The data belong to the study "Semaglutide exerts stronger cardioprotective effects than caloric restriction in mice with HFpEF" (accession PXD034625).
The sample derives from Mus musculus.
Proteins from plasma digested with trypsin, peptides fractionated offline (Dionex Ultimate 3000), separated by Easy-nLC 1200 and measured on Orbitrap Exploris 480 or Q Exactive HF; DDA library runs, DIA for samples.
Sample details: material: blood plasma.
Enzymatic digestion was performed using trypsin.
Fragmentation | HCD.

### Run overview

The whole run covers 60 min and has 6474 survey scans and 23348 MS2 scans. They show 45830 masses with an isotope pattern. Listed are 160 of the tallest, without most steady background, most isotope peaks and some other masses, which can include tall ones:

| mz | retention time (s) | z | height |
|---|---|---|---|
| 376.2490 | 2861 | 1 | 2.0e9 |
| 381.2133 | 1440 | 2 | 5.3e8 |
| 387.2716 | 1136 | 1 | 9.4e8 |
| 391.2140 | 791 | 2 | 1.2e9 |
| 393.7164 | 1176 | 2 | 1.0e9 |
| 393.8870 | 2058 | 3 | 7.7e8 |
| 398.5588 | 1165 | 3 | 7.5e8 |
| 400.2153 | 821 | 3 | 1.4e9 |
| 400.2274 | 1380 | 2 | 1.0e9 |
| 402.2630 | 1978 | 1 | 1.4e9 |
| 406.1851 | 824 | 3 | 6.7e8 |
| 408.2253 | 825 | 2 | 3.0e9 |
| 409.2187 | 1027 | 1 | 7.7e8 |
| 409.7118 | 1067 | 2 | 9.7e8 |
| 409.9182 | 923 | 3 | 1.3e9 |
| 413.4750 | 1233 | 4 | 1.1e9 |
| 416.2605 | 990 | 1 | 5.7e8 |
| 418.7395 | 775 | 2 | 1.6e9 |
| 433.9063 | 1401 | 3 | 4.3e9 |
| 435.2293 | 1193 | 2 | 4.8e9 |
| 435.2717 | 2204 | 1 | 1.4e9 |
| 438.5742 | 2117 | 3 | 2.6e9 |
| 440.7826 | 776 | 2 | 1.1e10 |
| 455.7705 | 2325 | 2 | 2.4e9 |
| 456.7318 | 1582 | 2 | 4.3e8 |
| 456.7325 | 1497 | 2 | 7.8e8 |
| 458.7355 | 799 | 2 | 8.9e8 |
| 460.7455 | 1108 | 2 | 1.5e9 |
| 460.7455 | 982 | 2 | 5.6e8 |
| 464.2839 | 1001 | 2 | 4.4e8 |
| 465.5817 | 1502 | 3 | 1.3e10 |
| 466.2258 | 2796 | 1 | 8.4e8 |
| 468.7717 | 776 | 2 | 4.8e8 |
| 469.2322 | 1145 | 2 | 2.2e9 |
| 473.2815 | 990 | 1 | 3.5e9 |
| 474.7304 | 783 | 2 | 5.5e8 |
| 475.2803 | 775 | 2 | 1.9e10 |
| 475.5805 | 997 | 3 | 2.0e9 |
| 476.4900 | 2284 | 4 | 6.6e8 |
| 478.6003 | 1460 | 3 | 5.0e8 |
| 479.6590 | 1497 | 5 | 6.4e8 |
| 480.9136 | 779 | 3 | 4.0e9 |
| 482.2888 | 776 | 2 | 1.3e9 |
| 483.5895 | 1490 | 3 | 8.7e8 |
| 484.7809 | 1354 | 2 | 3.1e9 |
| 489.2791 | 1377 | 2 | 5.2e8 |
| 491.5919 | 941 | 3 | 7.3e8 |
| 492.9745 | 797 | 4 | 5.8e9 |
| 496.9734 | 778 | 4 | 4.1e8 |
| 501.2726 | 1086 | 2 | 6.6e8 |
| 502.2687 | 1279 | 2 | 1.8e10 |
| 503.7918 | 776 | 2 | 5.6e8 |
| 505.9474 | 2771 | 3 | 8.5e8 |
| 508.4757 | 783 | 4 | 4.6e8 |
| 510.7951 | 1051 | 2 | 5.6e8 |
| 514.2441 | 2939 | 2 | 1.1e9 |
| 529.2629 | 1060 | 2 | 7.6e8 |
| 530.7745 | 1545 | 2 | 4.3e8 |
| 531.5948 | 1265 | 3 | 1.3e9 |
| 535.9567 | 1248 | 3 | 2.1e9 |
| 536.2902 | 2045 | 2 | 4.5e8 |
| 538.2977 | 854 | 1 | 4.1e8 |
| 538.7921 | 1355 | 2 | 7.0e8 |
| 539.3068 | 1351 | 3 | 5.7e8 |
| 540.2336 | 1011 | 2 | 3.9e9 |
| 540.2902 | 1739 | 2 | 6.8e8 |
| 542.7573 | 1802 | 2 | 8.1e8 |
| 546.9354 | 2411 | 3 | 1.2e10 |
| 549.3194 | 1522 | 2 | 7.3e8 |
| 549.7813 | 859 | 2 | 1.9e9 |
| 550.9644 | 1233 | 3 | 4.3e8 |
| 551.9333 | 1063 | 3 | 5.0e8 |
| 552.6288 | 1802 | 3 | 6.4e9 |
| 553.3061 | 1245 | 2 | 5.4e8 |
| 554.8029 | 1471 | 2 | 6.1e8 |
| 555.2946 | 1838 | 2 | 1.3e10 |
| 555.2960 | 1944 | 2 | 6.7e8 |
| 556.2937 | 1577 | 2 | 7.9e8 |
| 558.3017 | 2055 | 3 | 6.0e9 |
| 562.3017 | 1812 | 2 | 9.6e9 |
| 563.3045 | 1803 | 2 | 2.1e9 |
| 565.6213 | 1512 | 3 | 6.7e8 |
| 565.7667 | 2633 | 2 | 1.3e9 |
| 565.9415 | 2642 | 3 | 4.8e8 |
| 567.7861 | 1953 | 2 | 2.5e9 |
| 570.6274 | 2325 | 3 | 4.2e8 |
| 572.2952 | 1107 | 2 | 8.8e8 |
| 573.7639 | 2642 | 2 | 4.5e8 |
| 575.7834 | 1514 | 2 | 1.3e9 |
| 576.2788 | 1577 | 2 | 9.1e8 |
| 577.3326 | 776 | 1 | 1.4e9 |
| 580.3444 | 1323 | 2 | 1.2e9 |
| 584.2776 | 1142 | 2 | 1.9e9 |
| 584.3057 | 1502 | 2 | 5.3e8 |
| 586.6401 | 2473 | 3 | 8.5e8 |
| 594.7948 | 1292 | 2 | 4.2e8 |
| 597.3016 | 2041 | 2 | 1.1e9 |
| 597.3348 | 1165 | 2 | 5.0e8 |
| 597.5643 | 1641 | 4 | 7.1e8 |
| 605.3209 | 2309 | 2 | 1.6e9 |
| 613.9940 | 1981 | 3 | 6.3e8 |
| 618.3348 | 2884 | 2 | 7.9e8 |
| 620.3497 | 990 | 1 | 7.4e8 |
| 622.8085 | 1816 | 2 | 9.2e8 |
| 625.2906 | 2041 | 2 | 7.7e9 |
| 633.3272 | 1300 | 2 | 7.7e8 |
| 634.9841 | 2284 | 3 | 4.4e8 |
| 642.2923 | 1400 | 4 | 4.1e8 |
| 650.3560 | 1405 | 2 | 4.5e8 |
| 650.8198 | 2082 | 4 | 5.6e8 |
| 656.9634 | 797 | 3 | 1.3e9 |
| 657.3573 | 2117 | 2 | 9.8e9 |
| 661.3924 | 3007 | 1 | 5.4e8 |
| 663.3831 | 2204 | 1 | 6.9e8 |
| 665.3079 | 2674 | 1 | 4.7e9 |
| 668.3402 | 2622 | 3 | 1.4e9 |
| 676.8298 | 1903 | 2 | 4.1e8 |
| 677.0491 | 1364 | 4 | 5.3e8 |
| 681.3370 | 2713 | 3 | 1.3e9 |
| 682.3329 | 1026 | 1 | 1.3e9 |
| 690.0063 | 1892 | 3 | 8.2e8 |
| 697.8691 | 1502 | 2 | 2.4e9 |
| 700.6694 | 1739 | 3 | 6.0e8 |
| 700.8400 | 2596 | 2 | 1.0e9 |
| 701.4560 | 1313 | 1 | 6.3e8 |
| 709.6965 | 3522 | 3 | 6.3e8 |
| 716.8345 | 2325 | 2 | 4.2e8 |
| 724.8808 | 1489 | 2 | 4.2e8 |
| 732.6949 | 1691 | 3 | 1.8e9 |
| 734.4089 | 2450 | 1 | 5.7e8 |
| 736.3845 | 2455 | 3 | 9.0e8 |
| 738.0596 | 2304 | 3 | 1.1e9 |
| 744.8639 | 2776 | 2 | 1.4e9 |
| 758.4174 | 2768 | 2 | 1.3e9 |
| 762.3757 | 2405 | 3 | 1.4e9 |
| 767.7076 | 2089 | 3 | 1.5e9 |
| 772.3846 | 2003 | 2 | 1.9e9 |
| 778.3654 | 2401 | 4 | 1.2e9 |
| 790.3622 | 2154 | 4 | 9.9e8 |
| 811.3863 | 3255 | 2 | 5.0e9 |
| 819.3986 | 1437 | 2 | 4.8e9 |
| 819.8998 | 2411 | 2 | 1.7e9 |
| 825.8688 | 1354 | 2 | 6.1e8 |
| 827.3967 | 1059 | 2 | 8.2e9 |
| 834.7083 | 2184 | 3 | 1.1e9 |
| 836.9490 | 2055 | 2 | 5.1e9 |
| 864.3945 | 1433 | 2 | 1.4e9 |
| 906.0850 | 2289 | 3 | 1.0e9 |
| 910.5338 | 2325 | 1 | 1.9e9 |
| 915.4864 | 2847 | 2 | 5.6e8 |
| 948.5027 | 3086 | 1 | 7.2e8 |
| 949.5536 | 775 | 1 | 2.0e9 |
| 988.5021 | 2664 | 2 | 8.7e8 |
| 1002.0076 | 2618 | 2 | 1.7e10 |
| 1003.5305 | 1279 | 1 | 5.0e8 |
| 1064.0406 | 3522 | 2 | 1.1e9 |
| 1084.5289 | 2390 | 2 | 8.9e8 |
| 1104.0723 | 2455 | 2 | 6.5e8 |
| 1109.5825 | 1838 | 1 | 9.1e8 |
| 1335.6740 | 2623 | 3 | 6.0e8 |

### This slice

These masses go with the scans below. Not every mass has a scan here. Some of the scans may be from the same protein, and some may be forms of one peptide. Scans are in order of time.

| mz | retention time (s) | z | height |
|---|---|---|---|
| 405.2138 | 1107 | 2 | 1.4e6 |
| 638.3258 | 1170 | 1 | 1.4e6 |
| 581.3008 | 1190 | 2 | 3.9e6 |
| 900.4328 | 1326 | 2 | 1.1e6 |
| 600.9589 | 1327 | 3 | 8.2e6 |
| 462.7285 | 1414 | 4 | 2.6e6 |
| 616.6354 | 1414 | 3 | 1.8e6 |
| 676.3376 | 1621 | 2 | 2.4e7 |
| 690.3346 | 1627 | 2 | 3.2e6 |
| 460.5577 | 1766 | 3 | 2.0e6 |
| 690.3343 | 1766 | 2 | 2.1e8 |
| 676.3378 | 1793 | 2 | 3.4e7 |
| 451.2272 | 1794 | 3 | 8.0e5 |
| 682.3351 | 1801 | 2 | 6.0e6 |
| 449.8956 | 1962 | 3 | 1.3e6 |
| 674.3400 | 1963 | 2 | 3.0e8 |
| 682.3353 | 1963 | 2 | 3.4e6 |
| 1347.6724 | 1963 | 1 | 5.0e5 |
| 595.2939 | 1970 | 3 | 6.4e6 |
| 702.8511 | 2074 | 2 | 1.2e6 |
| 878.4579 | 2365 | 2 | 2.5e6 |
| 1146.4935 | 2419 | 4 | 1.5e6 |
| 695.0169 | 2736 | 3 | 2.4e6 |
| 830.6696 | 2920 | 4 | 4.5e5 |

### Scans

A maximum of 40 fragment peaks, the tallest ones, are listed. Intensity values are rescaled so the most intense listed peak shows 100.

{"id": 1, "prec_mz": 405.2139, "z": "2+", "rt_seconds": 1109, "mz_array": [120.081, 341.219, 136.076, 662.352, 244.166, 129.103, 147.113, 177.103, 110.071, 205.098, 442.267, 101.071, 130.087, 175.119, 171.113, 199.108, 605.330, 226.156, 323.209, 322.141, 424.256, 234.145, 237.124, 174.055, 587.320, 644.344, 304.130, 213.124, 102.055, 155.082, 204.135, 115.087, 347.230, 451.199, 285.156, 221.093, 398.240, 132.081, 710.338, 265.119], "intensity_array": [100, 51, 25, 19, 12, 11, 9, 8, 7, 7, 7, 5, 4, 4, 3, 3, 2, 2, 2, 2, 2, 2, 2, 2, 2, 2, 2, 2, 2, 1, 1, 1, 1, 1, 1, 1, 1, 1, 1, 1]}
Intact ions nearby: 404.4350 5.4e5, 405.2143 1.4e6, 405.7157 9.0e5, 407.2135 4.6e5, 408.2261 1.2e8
ID: FGYTPPK, 99%
Fragment assignments:
147.113,y1
244.166,y2
341.219,y3
442.267,y4
605.330,y5
662.352,y6
205.098,b2
129.103,y1-H2O
130.087,y1-NH3
226.156,y2-H2O
323.209,y3-H2O
424.256,y4-H2O
213.124,y4-NH3²⁺
587.320,y5-H2O
644.344,y6-H2O
451.199,b4-H2O
177.103,a2
171.113,internal-TP-CO
199.108,internal-TP
221.093,internal-GY
237.124,internal-YT-CO
265.119,internal-YT
304.130,internal-GYT-H2O
322.141,internal-GYT
120.081,immonium F
136.076,immonium Y

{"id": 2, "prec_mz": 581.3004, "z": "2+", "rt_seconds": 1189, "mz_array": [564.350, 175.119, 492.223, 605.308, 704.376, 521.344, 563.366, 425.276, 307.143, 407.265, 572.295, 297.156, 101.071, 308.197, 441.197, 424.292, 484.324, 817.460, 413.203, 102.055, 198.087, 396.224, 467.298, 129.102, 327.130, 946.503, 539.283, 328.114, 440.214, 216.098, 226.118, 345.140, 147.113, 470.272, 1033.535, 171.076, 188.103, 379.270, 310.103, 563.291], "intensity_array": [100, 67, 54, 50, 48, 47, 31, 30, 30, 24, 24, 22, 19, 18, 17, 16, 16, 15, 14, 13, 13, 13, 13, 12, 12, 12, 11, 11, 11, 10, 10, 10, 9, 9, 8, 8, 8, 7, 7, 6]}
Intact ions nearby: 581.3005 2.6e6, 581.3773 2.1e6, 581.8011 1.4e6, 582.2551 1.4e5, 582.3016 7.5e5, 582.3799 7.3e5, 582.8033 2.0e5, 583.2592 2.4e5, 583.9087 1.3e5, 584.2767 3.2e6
ID: QSEIVIGQC[+57.0215]K, 99%
Fragment assignments:
147.113,y1
307.143,y2
492.223,y4
605.308,y5
704.376,y6
817.460,y7
946.503,y8
1033.535,y9
216.098,b2
345.140,b3
129.102,y1-H2O
198.087,b2-H2O
327.130,b3-H2O
328.114,b3-NH3
440.214,b4-H2O
441.197,b4-NH3
539.283,b5-H2O
101.071,a1
188.103,a2
572.295,precursor-H2O²⁺
102.055,immonium E

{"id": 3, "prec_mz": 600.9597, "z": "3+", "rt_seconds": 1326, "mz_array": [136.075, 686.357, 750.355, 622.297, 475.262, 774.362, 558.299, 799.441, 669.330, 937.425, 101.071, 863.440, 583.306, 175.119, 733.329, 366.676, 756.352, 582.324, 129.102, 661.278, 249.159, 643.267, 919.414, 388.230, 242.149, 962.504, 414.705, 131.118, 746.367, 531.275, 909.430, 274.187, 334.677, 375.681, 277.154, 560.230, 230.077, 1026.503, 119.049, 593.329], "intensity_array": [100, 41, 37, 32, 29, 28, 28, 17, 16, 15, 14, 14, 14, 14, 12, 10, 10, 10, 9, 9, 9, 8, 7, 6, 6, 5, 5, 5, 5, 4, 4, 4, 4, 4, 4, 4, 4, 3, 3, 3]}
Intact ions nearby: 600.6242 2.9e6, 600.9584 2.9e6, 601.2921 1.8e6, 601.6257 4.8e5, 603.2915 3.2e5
ID: DNDKSTLYLQM[+15.9949]SNVR at M+1, 99%
Fragment assignments:
175.119,y1
274.187,y2
388.230,y3
475.262,y4
622.297,y5
750.355,y6
375.681,y6²⁺
863.440,y7
1026.503,y8
230.077,b2
560.230,b5
661.278,b6
774.362,b7
937.425,b8
558.299,y5-CH4SO
686.357,y6-CH4SO
733.329,y6-NH3
366.676,y6-H2O²⁺
799.441,y7-CH4SO
962.504,y8-CH4SO
643.267,b6-H2O
756.352,b7-H2O
919.414,b8-H2O
746.367,a7
909.430,a8
242.149,internal-LQ
249.159,internal-LY-CO
277.154,internal-LY
101.071,immonium Q
136.075,immonium Y

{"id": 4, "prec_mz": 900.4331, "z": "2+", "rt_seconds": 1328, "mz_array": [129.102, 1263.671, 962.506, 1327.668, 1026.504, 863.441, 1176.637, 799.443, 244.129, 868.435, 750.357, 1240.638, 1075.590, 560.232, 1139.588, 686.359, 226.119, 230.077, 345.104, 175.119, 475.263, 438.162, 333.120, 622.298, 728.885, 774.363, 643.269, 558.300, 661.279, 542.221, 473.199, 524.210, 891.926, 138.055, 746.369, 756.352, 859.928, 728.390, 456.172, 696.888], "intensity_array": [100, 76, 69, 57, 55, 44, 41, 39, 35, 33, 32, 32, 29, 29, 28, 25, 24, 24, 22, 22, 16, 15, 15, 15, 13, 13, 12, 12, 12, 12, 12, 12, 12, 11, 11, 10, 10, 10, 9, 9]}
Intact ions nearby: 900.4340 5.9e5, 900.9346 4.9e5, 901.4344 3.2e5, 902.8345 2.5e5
ID: DNDKSTLYLQM[+15.9949]SNVR, 99%
Fragment assignments:
175.119,y1
475.263,y4
622.298,y5
750.357,y6
863.441,y7
1026.504,y8
1139.588,y9
1240.638,y10
1327.668,y11
728.390,y12²⁺
230.077,b2
345.104,b3
473.199,b4
560.232,b5
661.279,b6
774.363,b7
558.300,y5-CH4SO
686.359,y6-CH4SO
799.443,y7-CH4SO
962.506,y8-CH4SO
1075.590,y9-CH4SO
1176.637,y10-CH4SO
1263.671,y11-CH4SO
456.172,b4-NH3
542.221,b5-H2O
643.269,b6-H2O
756.352,b7-H2O
746.369,a7
868.435,precursor-CH4SO²⁺
891.926,precursor-NH3²⁺
244.129,internal-DK
728.885,y12²⁺ 13C

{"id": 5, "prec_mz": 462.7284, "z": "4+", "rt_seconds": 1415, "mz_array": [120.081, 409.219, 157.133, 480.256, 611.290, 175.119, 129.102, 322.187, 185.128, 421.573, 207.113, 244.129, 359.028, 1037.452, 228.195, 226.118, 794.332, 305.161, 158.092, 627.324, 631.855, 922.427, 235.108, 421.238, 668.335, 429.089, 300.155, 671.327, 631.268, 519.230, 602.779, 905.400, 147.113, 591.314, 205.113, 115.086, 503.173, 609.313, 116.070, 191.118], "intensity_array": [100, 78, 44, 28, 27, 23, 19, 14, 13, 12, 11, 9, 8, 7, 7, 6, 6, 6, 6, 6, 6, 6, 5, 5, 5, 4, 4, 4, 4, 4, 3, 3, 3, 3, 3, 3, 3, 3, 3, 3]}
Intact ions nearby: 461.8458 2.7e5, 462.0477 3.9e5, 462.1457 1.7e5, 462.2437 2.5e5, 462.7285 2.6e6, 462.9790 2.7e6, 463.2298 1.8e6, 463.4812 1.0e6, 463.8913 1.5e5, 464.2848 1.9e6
ID: ALDKYKTDNGDFASFR, 99%
Fragment assignments:
175.119,y1
322.187,y2
409.219,y3
205.113,y3²⁺
480.256,y4
627.324,y5
185.128,b2
300.155,b3
591.314,b5
611.290,b11²⁺
158.092,y1-NH3
305.161,y2-NH3
609.313,y5-H2O
602.779,b11-NH3²⁺
157.133,a2
207.113,internal-SF-CO
235.108,internal-SF
244.129,internal-DK
120.081,immonium F

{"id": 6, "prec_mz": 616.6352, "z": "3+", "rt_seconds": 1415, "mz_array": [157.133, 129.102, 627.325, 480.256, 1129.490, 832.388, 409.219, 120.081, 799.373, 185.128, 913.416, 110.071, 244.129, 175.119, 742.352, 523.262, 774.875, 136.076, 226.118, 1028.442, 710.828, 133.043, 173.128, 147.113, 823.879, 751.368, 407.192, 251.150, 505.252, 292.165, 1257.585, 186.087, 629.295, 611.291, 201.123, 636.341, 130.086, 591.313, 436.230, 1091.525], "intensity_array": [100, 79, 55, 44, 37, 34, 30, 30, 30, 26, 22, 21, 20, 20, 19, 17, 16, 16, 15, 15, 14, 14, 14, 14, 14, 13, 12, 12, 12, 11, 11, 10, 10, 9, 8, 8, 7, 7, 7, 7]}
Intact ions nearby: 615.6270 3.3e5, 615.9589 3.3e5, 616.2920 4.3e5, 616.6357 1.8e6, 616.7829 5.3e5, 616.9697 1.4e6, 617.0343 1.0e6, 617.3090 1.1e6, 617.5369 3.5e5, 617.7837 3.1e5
The same neutral mass as scan 5, at another charge and at about the same time. Shared peaks include that scan's b2, b5, b11²⁺, y1, y3, y4 and y5.
ID: ALDKYKTDNGDFASFR, 99%
Fragment assignments:
175.119,y1
409.219,y3
480.256,y4
627.325,y5
742.352,y6
799.373,y7
913.416,y8
1028.442,y9
1129.490,y10
1257.585,y11
629.295,y11²⁺
710.828,y12²⁺
774.875,y13²⁺
832.388,y14²⁺
185.128,b2
591.313,b5
611.291,b11²⁺
823.879,y14-NH3²⁺
157.133,a2
244.129,internal-DK
292.165,internal-KY
407.192,internal-DKY
120.081,immonium F
136.076,immonium Y

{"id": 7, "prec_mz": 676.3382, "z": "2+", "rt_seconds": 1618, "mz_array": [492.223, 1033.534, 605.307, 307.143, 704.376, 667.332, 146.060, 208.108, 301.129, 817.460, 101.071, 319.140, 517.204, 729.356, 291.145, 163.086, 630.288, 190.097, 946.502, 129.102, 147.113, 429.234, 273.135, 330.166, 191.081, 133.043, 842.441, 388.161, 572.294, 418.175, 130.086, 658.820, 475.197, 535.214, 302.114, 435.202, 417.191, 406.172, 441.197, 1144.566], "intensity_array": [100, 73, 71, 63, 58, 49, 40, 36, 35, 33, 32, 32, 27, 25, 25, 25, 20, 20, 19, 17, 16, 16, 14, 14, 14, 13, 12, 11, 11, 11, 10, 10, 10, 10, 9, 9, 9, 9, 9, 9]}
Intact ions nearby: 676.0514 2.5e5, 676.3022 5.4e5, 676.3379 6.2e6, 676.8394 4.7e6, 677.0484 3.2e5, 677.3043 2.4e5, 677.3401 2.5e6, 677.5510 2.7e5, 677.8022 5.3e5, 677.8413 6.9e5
Compared with scan 2, the neutral mass is about 190.08 Da heavier. Shared peaks include scan 2's y1, y2, y4, y5, y6, y7, y8 and y9. Shifted by that mass: scan 2's b2 to 406.172 (b3 here), b3 to 535.214 (b4 here).
ID: W[+3.9949]QSEIVIGQC[+57.0215]K, 85% or QW[+3.9949]SEIVIGQC[+57.0215]K, 5%
Two adjacent residues could be the other way round.
Fragment assignments for the leading candidate:
147.113,y1
307.143,y2
435.202,y3
492.223,y4
605.307,y5
704.376,y6
817.460,y7
946.502,y8
1033.534,y9
319.140,b2
406.172,b3
535.214,b4
129.102,y1-H2O
130.086,y1-NH3
417.191,y3-H2O
418.175,y3-NH3
475.197,y4-NH3
1144.566,y10-NH3
572.294,y10-H2O²⁺
301.129,b2-H2O
302.114,b2-NH3
388.161,b3-H2O
517.204,b4-H2O
630.288,b5-H2O
729.356,b6-H2O
842.441,b7-H2O
163.086,a1
291.145,a2
667.332,precursor-H2O²⁺
330.166,internal-SEI
429.234,internal-SEIV
101.071,immonium Q
133.043,immonium C(cam)

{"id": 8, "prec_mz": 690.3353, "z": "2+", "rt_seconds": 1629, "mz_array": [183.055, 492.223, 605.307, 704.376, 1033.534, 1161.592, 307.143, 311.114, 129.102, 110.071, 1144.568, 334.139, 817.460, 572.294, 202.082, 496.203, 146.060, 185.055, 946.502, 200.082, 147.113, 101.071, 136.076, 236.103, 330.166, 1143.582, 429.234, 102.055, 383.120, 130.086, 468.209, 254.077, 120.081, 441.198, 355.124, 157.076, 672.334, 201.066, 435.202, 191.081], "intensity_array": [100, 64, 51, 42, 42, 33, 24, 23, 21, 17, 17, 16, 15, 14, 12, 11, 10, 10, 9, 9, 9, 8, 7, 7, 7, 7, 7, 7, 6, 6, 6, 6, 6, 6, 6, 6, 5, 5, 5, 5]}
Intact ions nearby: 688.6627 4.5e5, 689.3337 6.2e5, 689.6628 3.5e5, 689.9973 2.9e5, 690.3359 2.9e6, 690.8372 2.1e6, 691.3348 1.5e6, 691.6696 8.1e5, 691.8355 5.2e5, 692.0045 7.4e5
Relative to scan 7, the neutral mass is about 27.99 Da heavier. Recurring here: that scan's y2, y3, y4, y5, y6, y7, y8 and y9.
ID: W[+31.9898]QSEIVIGQC[+57.0215]K, 90%
Fragment assignments:
147.113,y1
307.143,y2
435.202,y3
492.223,y4
605.307,y5
704.376,y6
817.460,y7
946.502,y8
1033.534,y9
1161.592,y10
129.102,y1-H2O
130.086,y1-NH3
1143.582,y10-H2O
1144.568,y10-NH3
572.294,y10-H2O²⁺
191.081,a1
330.166,internal-SEI
429.234,internal-SEIV
101.071,immonium Q
102.055,immonium E

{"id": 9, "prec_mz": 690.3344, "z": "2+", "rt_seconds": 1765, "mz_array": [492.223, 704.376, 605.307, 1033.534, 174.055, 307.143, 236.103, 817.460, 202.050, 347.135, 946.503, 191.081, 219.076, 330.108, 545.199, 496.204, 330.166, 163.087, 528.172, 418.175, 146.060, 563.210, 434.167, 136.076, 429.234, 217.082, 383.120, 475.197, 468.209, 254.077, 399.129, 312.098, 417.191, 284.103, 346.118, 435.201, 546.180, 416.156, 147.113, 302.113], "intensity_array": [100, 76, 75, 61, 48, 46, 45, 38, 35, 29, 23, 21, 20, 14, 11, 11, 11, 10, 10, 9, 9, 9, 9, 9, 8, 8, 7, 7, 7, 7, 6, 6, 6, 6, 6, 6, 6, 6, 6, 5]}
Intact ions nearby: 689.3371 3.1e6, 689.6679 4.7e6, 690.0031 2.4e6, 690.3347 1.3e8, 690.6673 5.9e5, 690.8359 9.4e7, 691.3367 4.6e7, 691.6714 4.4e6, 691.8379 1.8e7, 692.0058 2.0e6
Same precursor as scan 8, but 2 min later. The peaks in common include that scan's y2, y3, y4, y5, y6, y7, y8 and y9.
ID: W[+31.9898]QSEIVIGQC[+57.0215]K, 90%
Fragment assignments:
147.113,y1
307.143,y2
435.201,y3
492.223,y4
605.307,y5
704.376,y6
817.460,y7
946.503,y8
1033.534,y9
347.135,b2
434.167,b3
563.210,b4
417.191,y3-H2O
418.175,y3-NH3
475.197,y4-NH3
330.108,b2-NH3
416.156,b3-H2O
545.199,b4-H2O
546.180,b4-NH3
191.081,a1
217.082,internal-SE
330.166,internal-SEI
346.118,internal-GQC[+57.0215]
429.234,internal-SEIV

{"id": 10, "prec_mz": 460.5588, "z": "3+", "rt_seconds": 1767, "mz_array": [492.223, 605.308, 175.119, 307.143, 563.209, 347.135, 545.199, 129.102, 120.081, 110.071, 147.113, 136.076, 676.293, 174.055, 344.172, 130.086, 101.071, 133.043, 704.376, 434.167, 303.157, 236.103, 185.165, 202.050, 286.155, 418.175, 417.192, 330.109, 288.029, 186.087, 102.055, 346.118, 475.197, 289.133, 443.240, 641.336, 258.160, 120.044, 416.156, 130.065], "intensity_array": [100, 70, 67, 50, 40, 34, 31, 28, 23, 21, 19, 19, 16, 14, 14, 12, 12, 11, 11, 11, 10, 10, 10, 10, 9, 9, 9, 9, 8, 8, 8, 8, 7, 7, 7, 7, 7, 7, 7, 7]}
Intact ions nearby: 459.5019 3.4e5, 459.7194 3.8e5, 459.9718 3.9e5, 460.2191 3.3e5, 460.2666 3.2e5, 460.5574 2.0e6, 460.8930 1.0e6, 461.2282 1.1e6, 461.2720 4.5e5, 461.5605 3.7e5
Same neutral mass as scan 9, in a different charge state and at about the same time. Recurring here: scan 9's b2, b3, b4, y1, y2, y4, y5 and y6.
ID: W[+31.9898]QSEIVIGQC[+57.0215]K, 90%
Fragment assignments:
147.113,y1
307.143,y2
492.223,y4
605.308,y5
303.157,y5²⁺
704.376,y6
347.135,b2
434.167,b3
563.209,b4
676.293,b5
129.102,y1-H2O
130.086,y1-NH3
289.133,y2-H2O
417.192,y3-H2O
418.175,y3-NH3
475.197,y4-NH3
330.109,b2-NH3
416.156,b3-H2O
545.199,b4-H2O
186.087,internal-GQ
346.118,internal-GQC[+57.0215]
101.071,immonium Q
102.055,immonium E
133.043,immonium C(cam)

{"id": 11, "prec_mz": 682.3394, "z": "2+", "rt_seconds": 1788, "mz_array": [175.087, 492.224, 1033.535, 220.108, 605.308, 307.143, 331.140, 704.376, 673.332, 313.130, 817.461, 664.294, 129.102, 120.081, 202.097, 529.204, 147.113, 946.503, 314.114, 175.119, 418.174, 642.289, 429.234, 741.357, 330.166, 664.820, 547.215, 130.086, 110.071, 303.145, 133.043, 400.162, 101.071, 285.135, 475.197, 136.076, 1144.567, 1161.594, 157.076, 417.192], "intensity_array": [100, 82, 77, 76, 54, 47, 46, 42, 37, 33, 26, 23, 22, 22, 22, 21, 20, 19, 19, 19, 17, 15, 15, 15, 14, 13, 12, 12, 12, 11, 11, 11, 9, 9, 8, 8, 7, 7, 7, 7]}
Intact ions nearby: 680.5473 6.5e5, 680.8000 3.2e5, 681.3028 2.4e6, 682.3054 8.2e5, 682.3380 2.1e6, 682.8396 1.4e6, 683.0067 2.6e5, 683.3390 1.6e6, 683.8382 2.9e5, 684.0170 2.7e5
Against scan 7, this peptide measures about 12.00 Da heavier. The peaks in common include that scan's y1, y2, y4, y5, y6, y7, y8 and y9. Moved by the same mass: that scan's b2 to 331.140, b3 to 418.174, b4 to 547.215.
ID: W[+15.9949]QSEIVIGQC[+57.0215]K, 90%
Fragment assignments:
147.113,y1
307.143,y2
492.224,y4
605.308,y5
704.376,y6
817.461,y7
946.503,y8
1033.535,y9
1161.594,y10
331.140,b2
418.174,b3
547.215,b4
129.102,y1-H2O
130.086,y1-NH3
417.192,y3-H2O
475.197,y4-NH3
1144.567,y10-NH3
313.130,b2-H2O
314.114,b2-NH3
400.162,b3-H2O
529.204,b4-H2O
642.289,b5-H2O
741.357,b6-H2O
175.087,a1
303.145,a2
673.332,precursor-H2O²⁺
330.166,internal-SEI
429.234,internal-SEIV
101.071,immonium Q
133.043,immonium C(cam)

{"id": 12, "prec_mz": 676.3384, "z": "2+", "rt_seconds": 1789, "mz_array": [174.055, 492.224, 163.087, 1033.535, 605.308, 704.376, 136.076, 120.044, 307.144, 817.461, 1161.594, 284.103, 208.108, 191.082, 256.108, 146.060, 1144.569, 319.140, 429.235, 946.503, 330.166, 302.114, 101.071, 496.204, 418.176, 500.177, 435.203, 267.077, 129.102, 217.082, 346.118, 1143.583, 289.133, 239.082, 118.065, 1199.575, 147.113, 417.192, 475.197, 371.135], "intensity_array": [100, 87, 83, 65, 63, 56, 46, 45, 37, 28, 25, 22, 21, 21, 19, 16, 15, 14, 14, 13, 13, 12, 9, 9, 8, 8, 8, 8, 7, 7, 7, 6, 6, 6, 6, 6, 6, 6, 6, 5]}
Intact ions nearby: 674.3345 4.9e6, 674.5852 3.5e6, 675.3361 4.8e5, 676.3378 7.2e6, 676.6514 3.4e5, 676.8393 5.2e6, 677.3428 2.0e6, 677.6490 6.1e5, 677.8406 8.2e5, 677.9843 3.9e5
The same precursor as scan 7, but 3 min later. Shared peaks include that scan's y2, y3, y4, y5, y6, y7, y8 and y9.
ID: W[+3.9949]QSEIVIGQC[+57.0215]K, 90%
Fragment assignments:
147.113,y1
307.144,y2
435.203,y3
492.224,y4
605.308,y5
704.376,y6
817.461,y7
946.503,y8
1033.535,y9
1161.594,y10
319.140,b2
129.102,y1-H2O
289.133,y2-H2O
417.192,y3-H2O
418.176,y3-NH3
475.197,y4-NH3
1143.583,y10-H2O
1144.569,y10-NH3
302.114,b2-NH3
163.087,a1
217.082,internal-SE
330.166,internal-SEI
346.118,internal-GQC[+57.0215]
429.235,internal-SEIV
101.071,immonium Q

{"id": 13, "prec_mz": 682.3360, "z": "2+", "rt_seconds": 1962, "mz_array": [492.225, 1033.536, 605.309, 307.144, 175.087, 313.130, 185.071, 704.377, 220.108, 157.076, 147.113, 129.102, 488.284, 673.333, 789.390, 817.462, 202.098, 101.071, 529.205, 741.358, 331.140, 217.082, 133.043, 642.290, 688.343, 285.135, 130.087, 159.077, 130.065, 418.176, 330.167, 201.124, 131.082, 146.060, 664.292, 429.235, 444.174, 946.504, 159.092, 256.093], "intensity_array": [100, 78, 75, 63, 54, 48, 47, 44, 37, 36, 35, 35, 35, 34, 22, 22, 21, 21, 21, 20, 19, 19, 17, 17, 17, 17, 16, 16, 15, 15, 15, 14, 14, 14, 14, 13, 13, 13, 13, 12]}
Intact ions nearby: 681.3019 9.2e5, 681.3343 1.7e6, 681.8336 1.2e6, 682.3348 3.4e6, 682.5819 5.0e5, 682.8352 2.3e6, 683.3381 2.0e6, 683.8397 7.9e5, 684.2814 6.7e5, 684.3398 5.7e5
ID: QW[+15.9949]SEIVIGQC[+57.0215]K, 60% or W[+15.9949]QSEIVIGQC[+57.0215]K, 15%
Two adjacent residues could be the other way round.
Fragment assignments for the leading candidate:
147.113,y1
307.144,y2
492.225,y4
605.309,y5
704.377,y6
817.462,y7
946.504,y8
1033.536,y9
331.140,b2
418.176,b3
129.102,y1-H2O
130.087,y1-NH3
313.130,b2-H2O
529.205,b4-H2O
642.290,b5-H2O
741.358,b6-H2O
101.071,a1
673.333,precursor-H2O²⁺
217.082,internal-SE
330.167,internal-SEI
429.235,internal-SEIV
133.043,immonium C(cam)
159.092,immonium W

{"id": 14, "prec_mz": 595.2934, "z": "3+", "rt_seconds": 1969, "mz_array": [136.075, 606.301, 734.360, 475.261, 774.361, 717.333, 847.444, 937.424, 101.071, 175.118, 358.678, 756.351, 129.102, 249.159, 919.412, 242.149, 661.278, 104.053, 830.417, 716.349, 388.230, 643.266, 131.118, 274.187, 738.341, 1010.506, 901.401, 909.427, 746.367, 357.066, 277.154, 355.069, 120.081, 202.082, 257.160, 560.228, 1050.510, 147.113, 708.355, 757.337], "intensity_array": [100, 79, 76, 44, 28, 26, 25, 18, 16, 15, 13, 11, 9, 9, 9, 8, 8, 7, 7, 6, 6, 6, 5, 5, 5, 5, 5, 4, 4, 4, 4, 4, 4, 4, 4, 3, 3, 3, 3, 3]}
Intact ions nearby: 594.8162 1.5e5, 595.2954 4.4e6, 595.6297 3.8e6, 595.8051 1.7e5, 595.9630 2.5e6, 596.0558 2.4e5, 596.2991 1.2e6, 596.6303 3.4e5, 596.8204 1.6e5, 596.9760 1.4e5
Compared with scan 4, the neutral mass is about 15.99 Da lighter. Shared peaks include that scan's b5, b6, b7, y1 and y4. Shifted by that mass: scan 4's y5 to 606.301, y6 to 734.360, y7 to 847.444, y8 to 1010.506.
ID: DNDKSTLYLQMSNVR, 99%
Fragment assignments:
175.118,y1
274.187,y2
388.230,y3
475.261,y4
606.301,y5
734.360,y6
847.444,y7
1010.506,y8
560.228,b5
661.278,b6
774.361,b7
937.424,b8
1050.510,b9
257.160,y2-NH3
716.349,y6-H2O
717.333,y6-NH3
358.678,y6-H2O²⁺
830.417,y7-NH3
643.266,b6-H2O
756.351,b7-H2O
757.337,b7-NH3
919.412,b8-H2O
202.082,a2
746.367,a7
909.427,a8
242.149,internal-LQ
249.159,internal-LY-CO
277.154,internal-LY
101.071,immonium Q
104.053,immonium M
136.075,immonium Y

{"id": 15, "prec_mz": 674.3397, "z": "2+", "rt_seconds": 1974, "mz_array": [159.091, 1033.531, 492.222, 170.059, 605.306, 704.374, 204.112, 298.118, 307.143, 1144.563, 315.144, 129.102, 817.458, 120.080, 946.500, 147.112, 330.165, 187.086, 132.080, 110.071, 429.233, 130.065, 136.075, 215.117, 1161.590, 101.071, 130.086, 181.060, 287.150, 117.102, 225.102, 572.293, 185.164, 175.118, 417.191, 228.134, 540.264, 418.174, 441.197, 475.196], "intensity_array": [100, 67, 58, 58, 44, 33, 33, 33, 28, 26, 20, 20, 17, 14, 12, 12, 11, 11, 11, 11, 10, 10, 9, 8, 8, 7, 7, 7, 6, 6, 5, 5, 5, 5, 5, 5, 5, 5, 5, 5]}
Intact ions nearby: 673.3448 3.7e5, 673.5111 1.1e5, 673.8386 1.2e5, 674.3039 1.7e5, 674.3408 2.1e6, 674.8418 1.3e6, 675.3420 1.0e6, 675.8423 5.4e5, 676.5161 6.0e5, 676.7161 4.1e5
Relative to scan 7, this peptide measures about 4.00 Da lighter. The peaks in common include that scan's y1, y2, y4, y5, y6, y7, y8 and y9. Moved by the same mass: scan 7's b2 to 315.144.
ID: WQSEIVIGQC[+57.0215]K, 99%
Fragment assignments:
147.112,y1
307.143,y2
492.222,y4
605.306,y5
704.374,y6
817.458,y7
946.500,y8
1033.531,y9
1161.590,y10
315.144,b2
129.102,y1-H2O
130.086,y1-NH3
417.191,y3-H2O
418.174,y3-NH3
475.196,y4-NH3
1144.563,y10-NH3
572.293,y10-H2O²⁺
298.118,b2-NH3
287.150,a2
330.165,internal-SEI
429.233,internal-SEIV
101.071,immonium Q
159.091,immonium W

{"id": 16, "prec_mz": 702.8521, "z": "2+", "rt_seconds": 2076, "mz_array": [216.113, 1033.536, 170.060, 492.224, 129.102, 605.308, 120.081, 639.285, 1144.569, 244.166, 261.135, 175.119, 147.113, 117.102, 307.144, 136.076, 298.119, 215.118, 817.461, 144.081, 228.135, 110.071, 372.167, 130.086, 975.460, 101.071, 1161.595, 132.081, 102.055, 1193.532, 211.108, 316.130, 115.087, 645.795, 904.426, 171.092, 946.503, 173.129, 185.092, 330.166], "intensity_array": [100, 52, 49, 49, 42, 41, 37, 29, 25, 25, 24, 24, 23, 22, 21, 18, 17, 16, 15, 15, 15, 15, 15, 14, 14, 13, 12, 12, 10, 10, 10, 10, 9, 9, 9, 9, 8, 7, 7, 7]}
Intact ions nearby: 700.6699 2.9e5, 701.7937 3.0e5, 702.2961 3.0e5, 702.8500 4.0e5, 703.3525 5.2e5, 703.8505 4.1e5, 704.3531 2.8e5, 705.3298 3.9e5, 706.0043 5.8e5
Relative to scan 15, this peptide measures about 57.02 Da heavier. Shared peaks include scan 15's y1, y2, y4, y5, y7, y8, y9 and y10. Moved by the same mass: scan 15's b2 to 372.167.
ID: [+57.0215]-WQSEIVIGQC[+57.0215]K, 90%
Fragment assignments:
147.113,y1
307.144,y2
492.224,y4
605.308,y5
817.461,y7
946.503,y8
1033.536,y9
1161.595,y10
372.167,b2
129.102,y1-H2O
130.086,y1-NH3
1144.569,y10-NH3
216.113,a1
330.166,internal-SEI
101.071,immonium Q
102.055,immonium E

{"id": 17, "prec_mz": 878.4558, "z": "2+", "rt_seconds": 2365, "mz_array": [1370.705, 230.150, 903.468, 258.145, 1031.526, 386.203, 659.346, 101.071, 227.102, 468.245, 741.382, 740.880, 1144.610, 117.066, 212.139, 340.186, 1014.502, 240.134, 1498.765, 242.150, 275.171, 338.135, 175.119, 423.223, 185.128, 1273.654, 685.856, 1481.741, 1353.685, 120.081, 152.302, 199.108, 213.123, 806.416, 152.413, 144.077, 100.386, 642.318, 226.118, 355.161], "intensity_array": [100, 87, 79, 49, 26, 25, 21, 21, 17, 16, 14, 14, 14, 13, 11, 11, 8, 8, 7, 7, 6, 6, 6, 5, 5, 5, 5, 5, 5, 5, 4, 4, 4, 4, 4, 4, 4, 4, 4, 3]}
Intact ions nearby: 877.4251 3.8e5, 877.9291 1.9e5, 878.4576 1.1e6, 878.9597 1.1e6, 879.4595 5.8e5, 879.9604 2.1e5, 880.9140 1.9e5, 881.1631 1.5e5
ID: [+57.0215]-SLQPEIQPFPQTASR, 70%
Fragment assignments:
175.119,y1
659.346,y6
806.416,y7
903.468,y8
1031.526,y9
1144.610,y10
1273.654,y11
1370.705,y12
685.856,y12²⁺
1498.765,y13
258.145,b2
386.203,b3
642.318,y6-NH3
1014.502,y9-NH3
1353.685,y12-NH3
1481.741,y13-NH3
740.880,y13-H2O²⁺
240.134,b2-H2O
117.066,a1
230.150,a2
199.108,internal-PE-CO
226.118,internal-QP
227.102,internal-PE
242.150,internal-LQ
340.186,internal-PEI
355.161,internal-QPE
468.245,internal-LQPE
101.071,immonium Q
120.081,immonium F
741.382,y13-H2O²⁺ 13C

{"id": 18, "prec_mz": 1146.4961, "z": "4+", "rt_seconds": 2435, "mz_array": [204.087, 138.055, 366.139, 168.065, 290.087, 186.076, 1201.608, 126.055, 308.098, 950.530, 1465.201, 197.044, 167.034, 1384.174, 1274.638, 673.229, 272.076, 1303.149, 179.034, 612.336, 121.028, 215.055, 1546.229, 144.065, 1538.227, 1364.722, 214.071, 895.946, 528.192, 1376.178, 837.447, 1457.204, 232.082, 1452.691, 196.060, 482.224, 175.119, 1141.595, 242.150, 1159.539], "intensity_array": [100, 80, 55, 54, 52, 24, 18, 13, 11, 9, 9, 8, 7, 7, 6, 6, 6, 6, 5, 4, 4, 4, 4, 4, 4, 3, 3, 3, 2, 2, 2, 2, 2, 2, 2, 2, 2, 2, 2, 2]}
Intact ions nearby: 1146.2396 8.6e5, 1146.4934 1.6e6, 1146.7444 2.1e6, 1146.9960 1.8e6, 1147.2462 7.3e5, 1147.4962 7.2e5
ID: LQEGALPQLPPGYPPHSGAN[+2382.8202]R at M+1, 90%
Fragment assignments:
175.119,y1
242.150,b2
612.336,b6
837.447,b8
950.530,b9
1364.722,b13
482.224,b5-NH3
138.055,HexNAc fragment
144.065,HexNAc fragment
168.065,HexNAc-2H2O
186.076,HexNAc-H2O
204.087,HexNAc
290.087,NeuGc-H2O
308.098,NeuGc
366.139,HexHexNAc
528.192,Hex2HexNAc
1201.608,Y1²⁺
1274.638,Y1+Fuc²⁺
1303.149,Y2²⁺
1376.178,Y2+Fuc²⁺
1384.174,Y3²⁺
1465.201,Y4²⁺
1546.229,Y5²⁺

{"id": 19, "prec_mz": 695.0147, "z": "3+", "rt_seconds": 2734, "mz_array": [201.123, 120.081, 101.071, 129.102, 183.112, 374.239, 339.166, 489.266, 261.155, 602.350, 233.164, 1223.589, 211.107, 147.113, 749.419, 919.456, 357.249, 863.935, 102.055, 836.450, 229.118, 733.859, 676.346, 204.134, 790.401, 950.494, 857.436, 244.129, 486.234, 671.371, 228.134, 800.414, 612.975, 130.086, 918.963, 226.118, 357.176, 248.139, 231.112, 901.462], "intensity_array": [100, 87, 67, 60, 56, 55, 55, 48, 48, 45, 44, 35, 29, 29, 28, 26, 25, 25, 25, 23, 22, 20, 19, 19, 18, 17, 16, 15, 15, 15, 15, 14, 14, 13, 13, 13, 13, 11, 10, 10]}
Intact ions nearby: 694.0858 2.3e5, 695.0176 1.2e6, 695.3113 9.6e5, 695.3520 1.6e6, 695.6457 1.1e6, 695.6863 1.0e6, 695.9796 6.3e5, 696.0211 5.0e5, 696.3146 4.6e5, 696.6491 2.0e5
ID: EVQFLDKGSENSFIDLGGK, 99%
Fragment assignments:
147.113,y1
204.134,y2
261.155,y3
374.239,y4
489.266,y5
602.350,y6
749.419,y7
836.450,y8
950.494,y9
1223.589,y12
676.346,y13²⁺
733.859,y14²⁺
790.401,y15²⁺
863.935,y16²⁺
229.118,b2
357.176,b3
129.102,y1-H2O
130.086,y1-NH3
244.129,y3-NH3
918.963,y17-H2O²⁺
919.456,y17-NH3²⁺
211.107,b2-H2O
339.166,b3-H2O
486.234,b4-H2O
102.055,a1
201.123,a2
228.134,internal-VQ
101.071,immonium Q
120.081,immonium F

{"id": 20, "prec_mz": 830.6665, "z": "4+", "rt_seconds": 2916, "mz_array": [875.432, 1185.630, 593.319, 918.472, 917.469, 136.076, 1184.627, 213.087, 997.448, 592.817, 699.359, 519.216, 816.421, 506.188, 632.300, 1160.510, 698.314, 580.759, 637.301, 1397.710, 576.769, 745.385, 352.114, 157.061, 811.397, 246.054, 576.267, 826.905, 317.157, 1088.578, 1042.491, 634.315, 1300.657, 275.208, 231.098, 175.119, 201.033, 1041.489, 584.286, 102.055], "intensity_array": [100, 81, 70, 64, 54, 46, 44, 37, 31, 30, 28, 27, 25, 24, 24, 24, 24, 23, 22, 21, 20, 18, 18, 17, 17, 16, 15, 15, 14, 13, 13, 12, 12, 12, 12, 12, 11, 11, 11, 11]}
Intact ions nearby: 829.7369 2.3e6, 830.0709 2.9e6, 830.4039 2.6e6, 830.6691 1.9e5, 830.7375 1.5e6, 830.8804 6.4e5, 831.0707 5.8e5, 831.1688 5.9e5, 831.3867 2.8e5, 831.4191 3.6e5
ID: SPEEGAETPVYLALLPPDAEGPHGQFVQDKK, 60%
Fragment assignments:
275.208,y2
826.905,y15²⁺
875.432,y16²⁺
997.448,b10
1160.510,b11
102.055,immonium E
136.076,immonium Y

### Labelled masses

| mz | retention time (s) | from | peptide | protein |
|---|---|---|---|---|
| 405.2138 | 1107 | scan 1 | FGYTPPK | Hrg |
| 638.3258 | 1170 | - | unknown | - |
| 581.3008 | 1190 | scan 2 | QSEIVIGQC[+57.0215]K | Hrg |
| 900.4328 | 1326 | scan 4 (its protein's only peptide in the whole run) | DNDKSTLYLQM[+15.9949]SNVR | Ighv11-1 (rests on one peptide) |
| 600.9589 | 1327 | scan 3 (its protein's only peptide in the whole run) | DNDKSTLYLQM[+15.9949]SNVR at M+1 | Ighv11-1 (rests on one peptide) |
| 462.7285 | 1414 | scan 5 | ALDKYKTDNGDFASFR | Hrg |
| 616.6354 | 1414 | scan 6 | ALDKYKTDNGDFASFR | Hrg |
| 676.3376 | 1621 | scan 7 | W[+3.9949]QSEIVIGQC[+57.0215]K | Hrg |
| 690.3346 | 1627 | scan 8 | W[+31.9898]QSEIVIGQC[+57.0215]K | Hrg |
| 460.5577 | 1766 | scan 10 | W[+31.9898]QSEIVIGQC[+57.0215]K | Hrg |
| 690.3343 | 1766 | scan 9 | W[+31.9898]QSEIVIGQC[+57.0215]K | Hrg |
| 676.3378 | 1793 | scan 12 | W[+3.9949]QSEIVIGQC[+57.0215]K | Hrg |
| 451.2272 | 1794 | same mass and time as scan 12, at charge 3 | W[+3.9949]QSEIVIGQC[+57.0215]K | Hrg |
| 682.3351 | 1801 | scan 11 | W[+15.9949]QSEIVIGQC[+57.0215]K | Hrg |
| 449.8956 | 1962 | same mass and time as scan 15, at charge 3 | WQSEIVIGQC[+57.0215]K | Hrg |
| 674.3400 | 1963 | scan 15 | WQSEIVIGQC[+57.0215]K | Hrg |
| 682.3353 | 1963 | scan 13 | QW[+15.9949]SEIVIGQC[+57.0215]K (uncertain) | - |
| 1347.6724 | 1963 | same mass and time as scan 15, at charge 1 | WQSEIVIGQC[+57.0215]K | Hrg |
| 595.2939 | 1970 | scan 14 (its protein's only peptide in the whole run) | DNDKSTLYLQMSNVR | Ighv11-1 (rests on one peptide) |
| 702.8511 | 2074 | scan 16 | [+57.0215]-WQSEIVIGQC[+57.0215]K | Hrg |
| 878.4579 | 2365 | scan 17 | [+57.0215]-SLQPEIQPFPQTASR (uncertain) | Hrg, if the peptide is right |
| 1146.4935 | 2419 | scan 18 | LQEGALPQLPPGYPPHSGAN[+2382.8202]R at M+1 | Hrg |
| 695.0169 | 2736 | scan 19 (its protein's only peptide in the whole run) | EVQFLDKGSENSFIDLGGK | Fgl1 (rests on one peptide) |
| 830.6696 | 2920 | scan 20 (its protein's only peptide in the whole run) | SPEEGAETPVYLALLPPDAEGPHGQFVQDKK (uncertain) | Cbr1, if the peptide is right (rests on one peptide) |

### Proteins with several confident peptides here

- Scans 1, 2, 5, 6, 7, 8, 9, 10, 11, 12, 15, 16 and 18: 5 peptides of Histidine-rich glycoprotein (Hrg, Q9ESB3). These scans cover residues 94-104, 159-174, 303-323 and 519-525 of its 525 residues. Scan 17 may belong here too.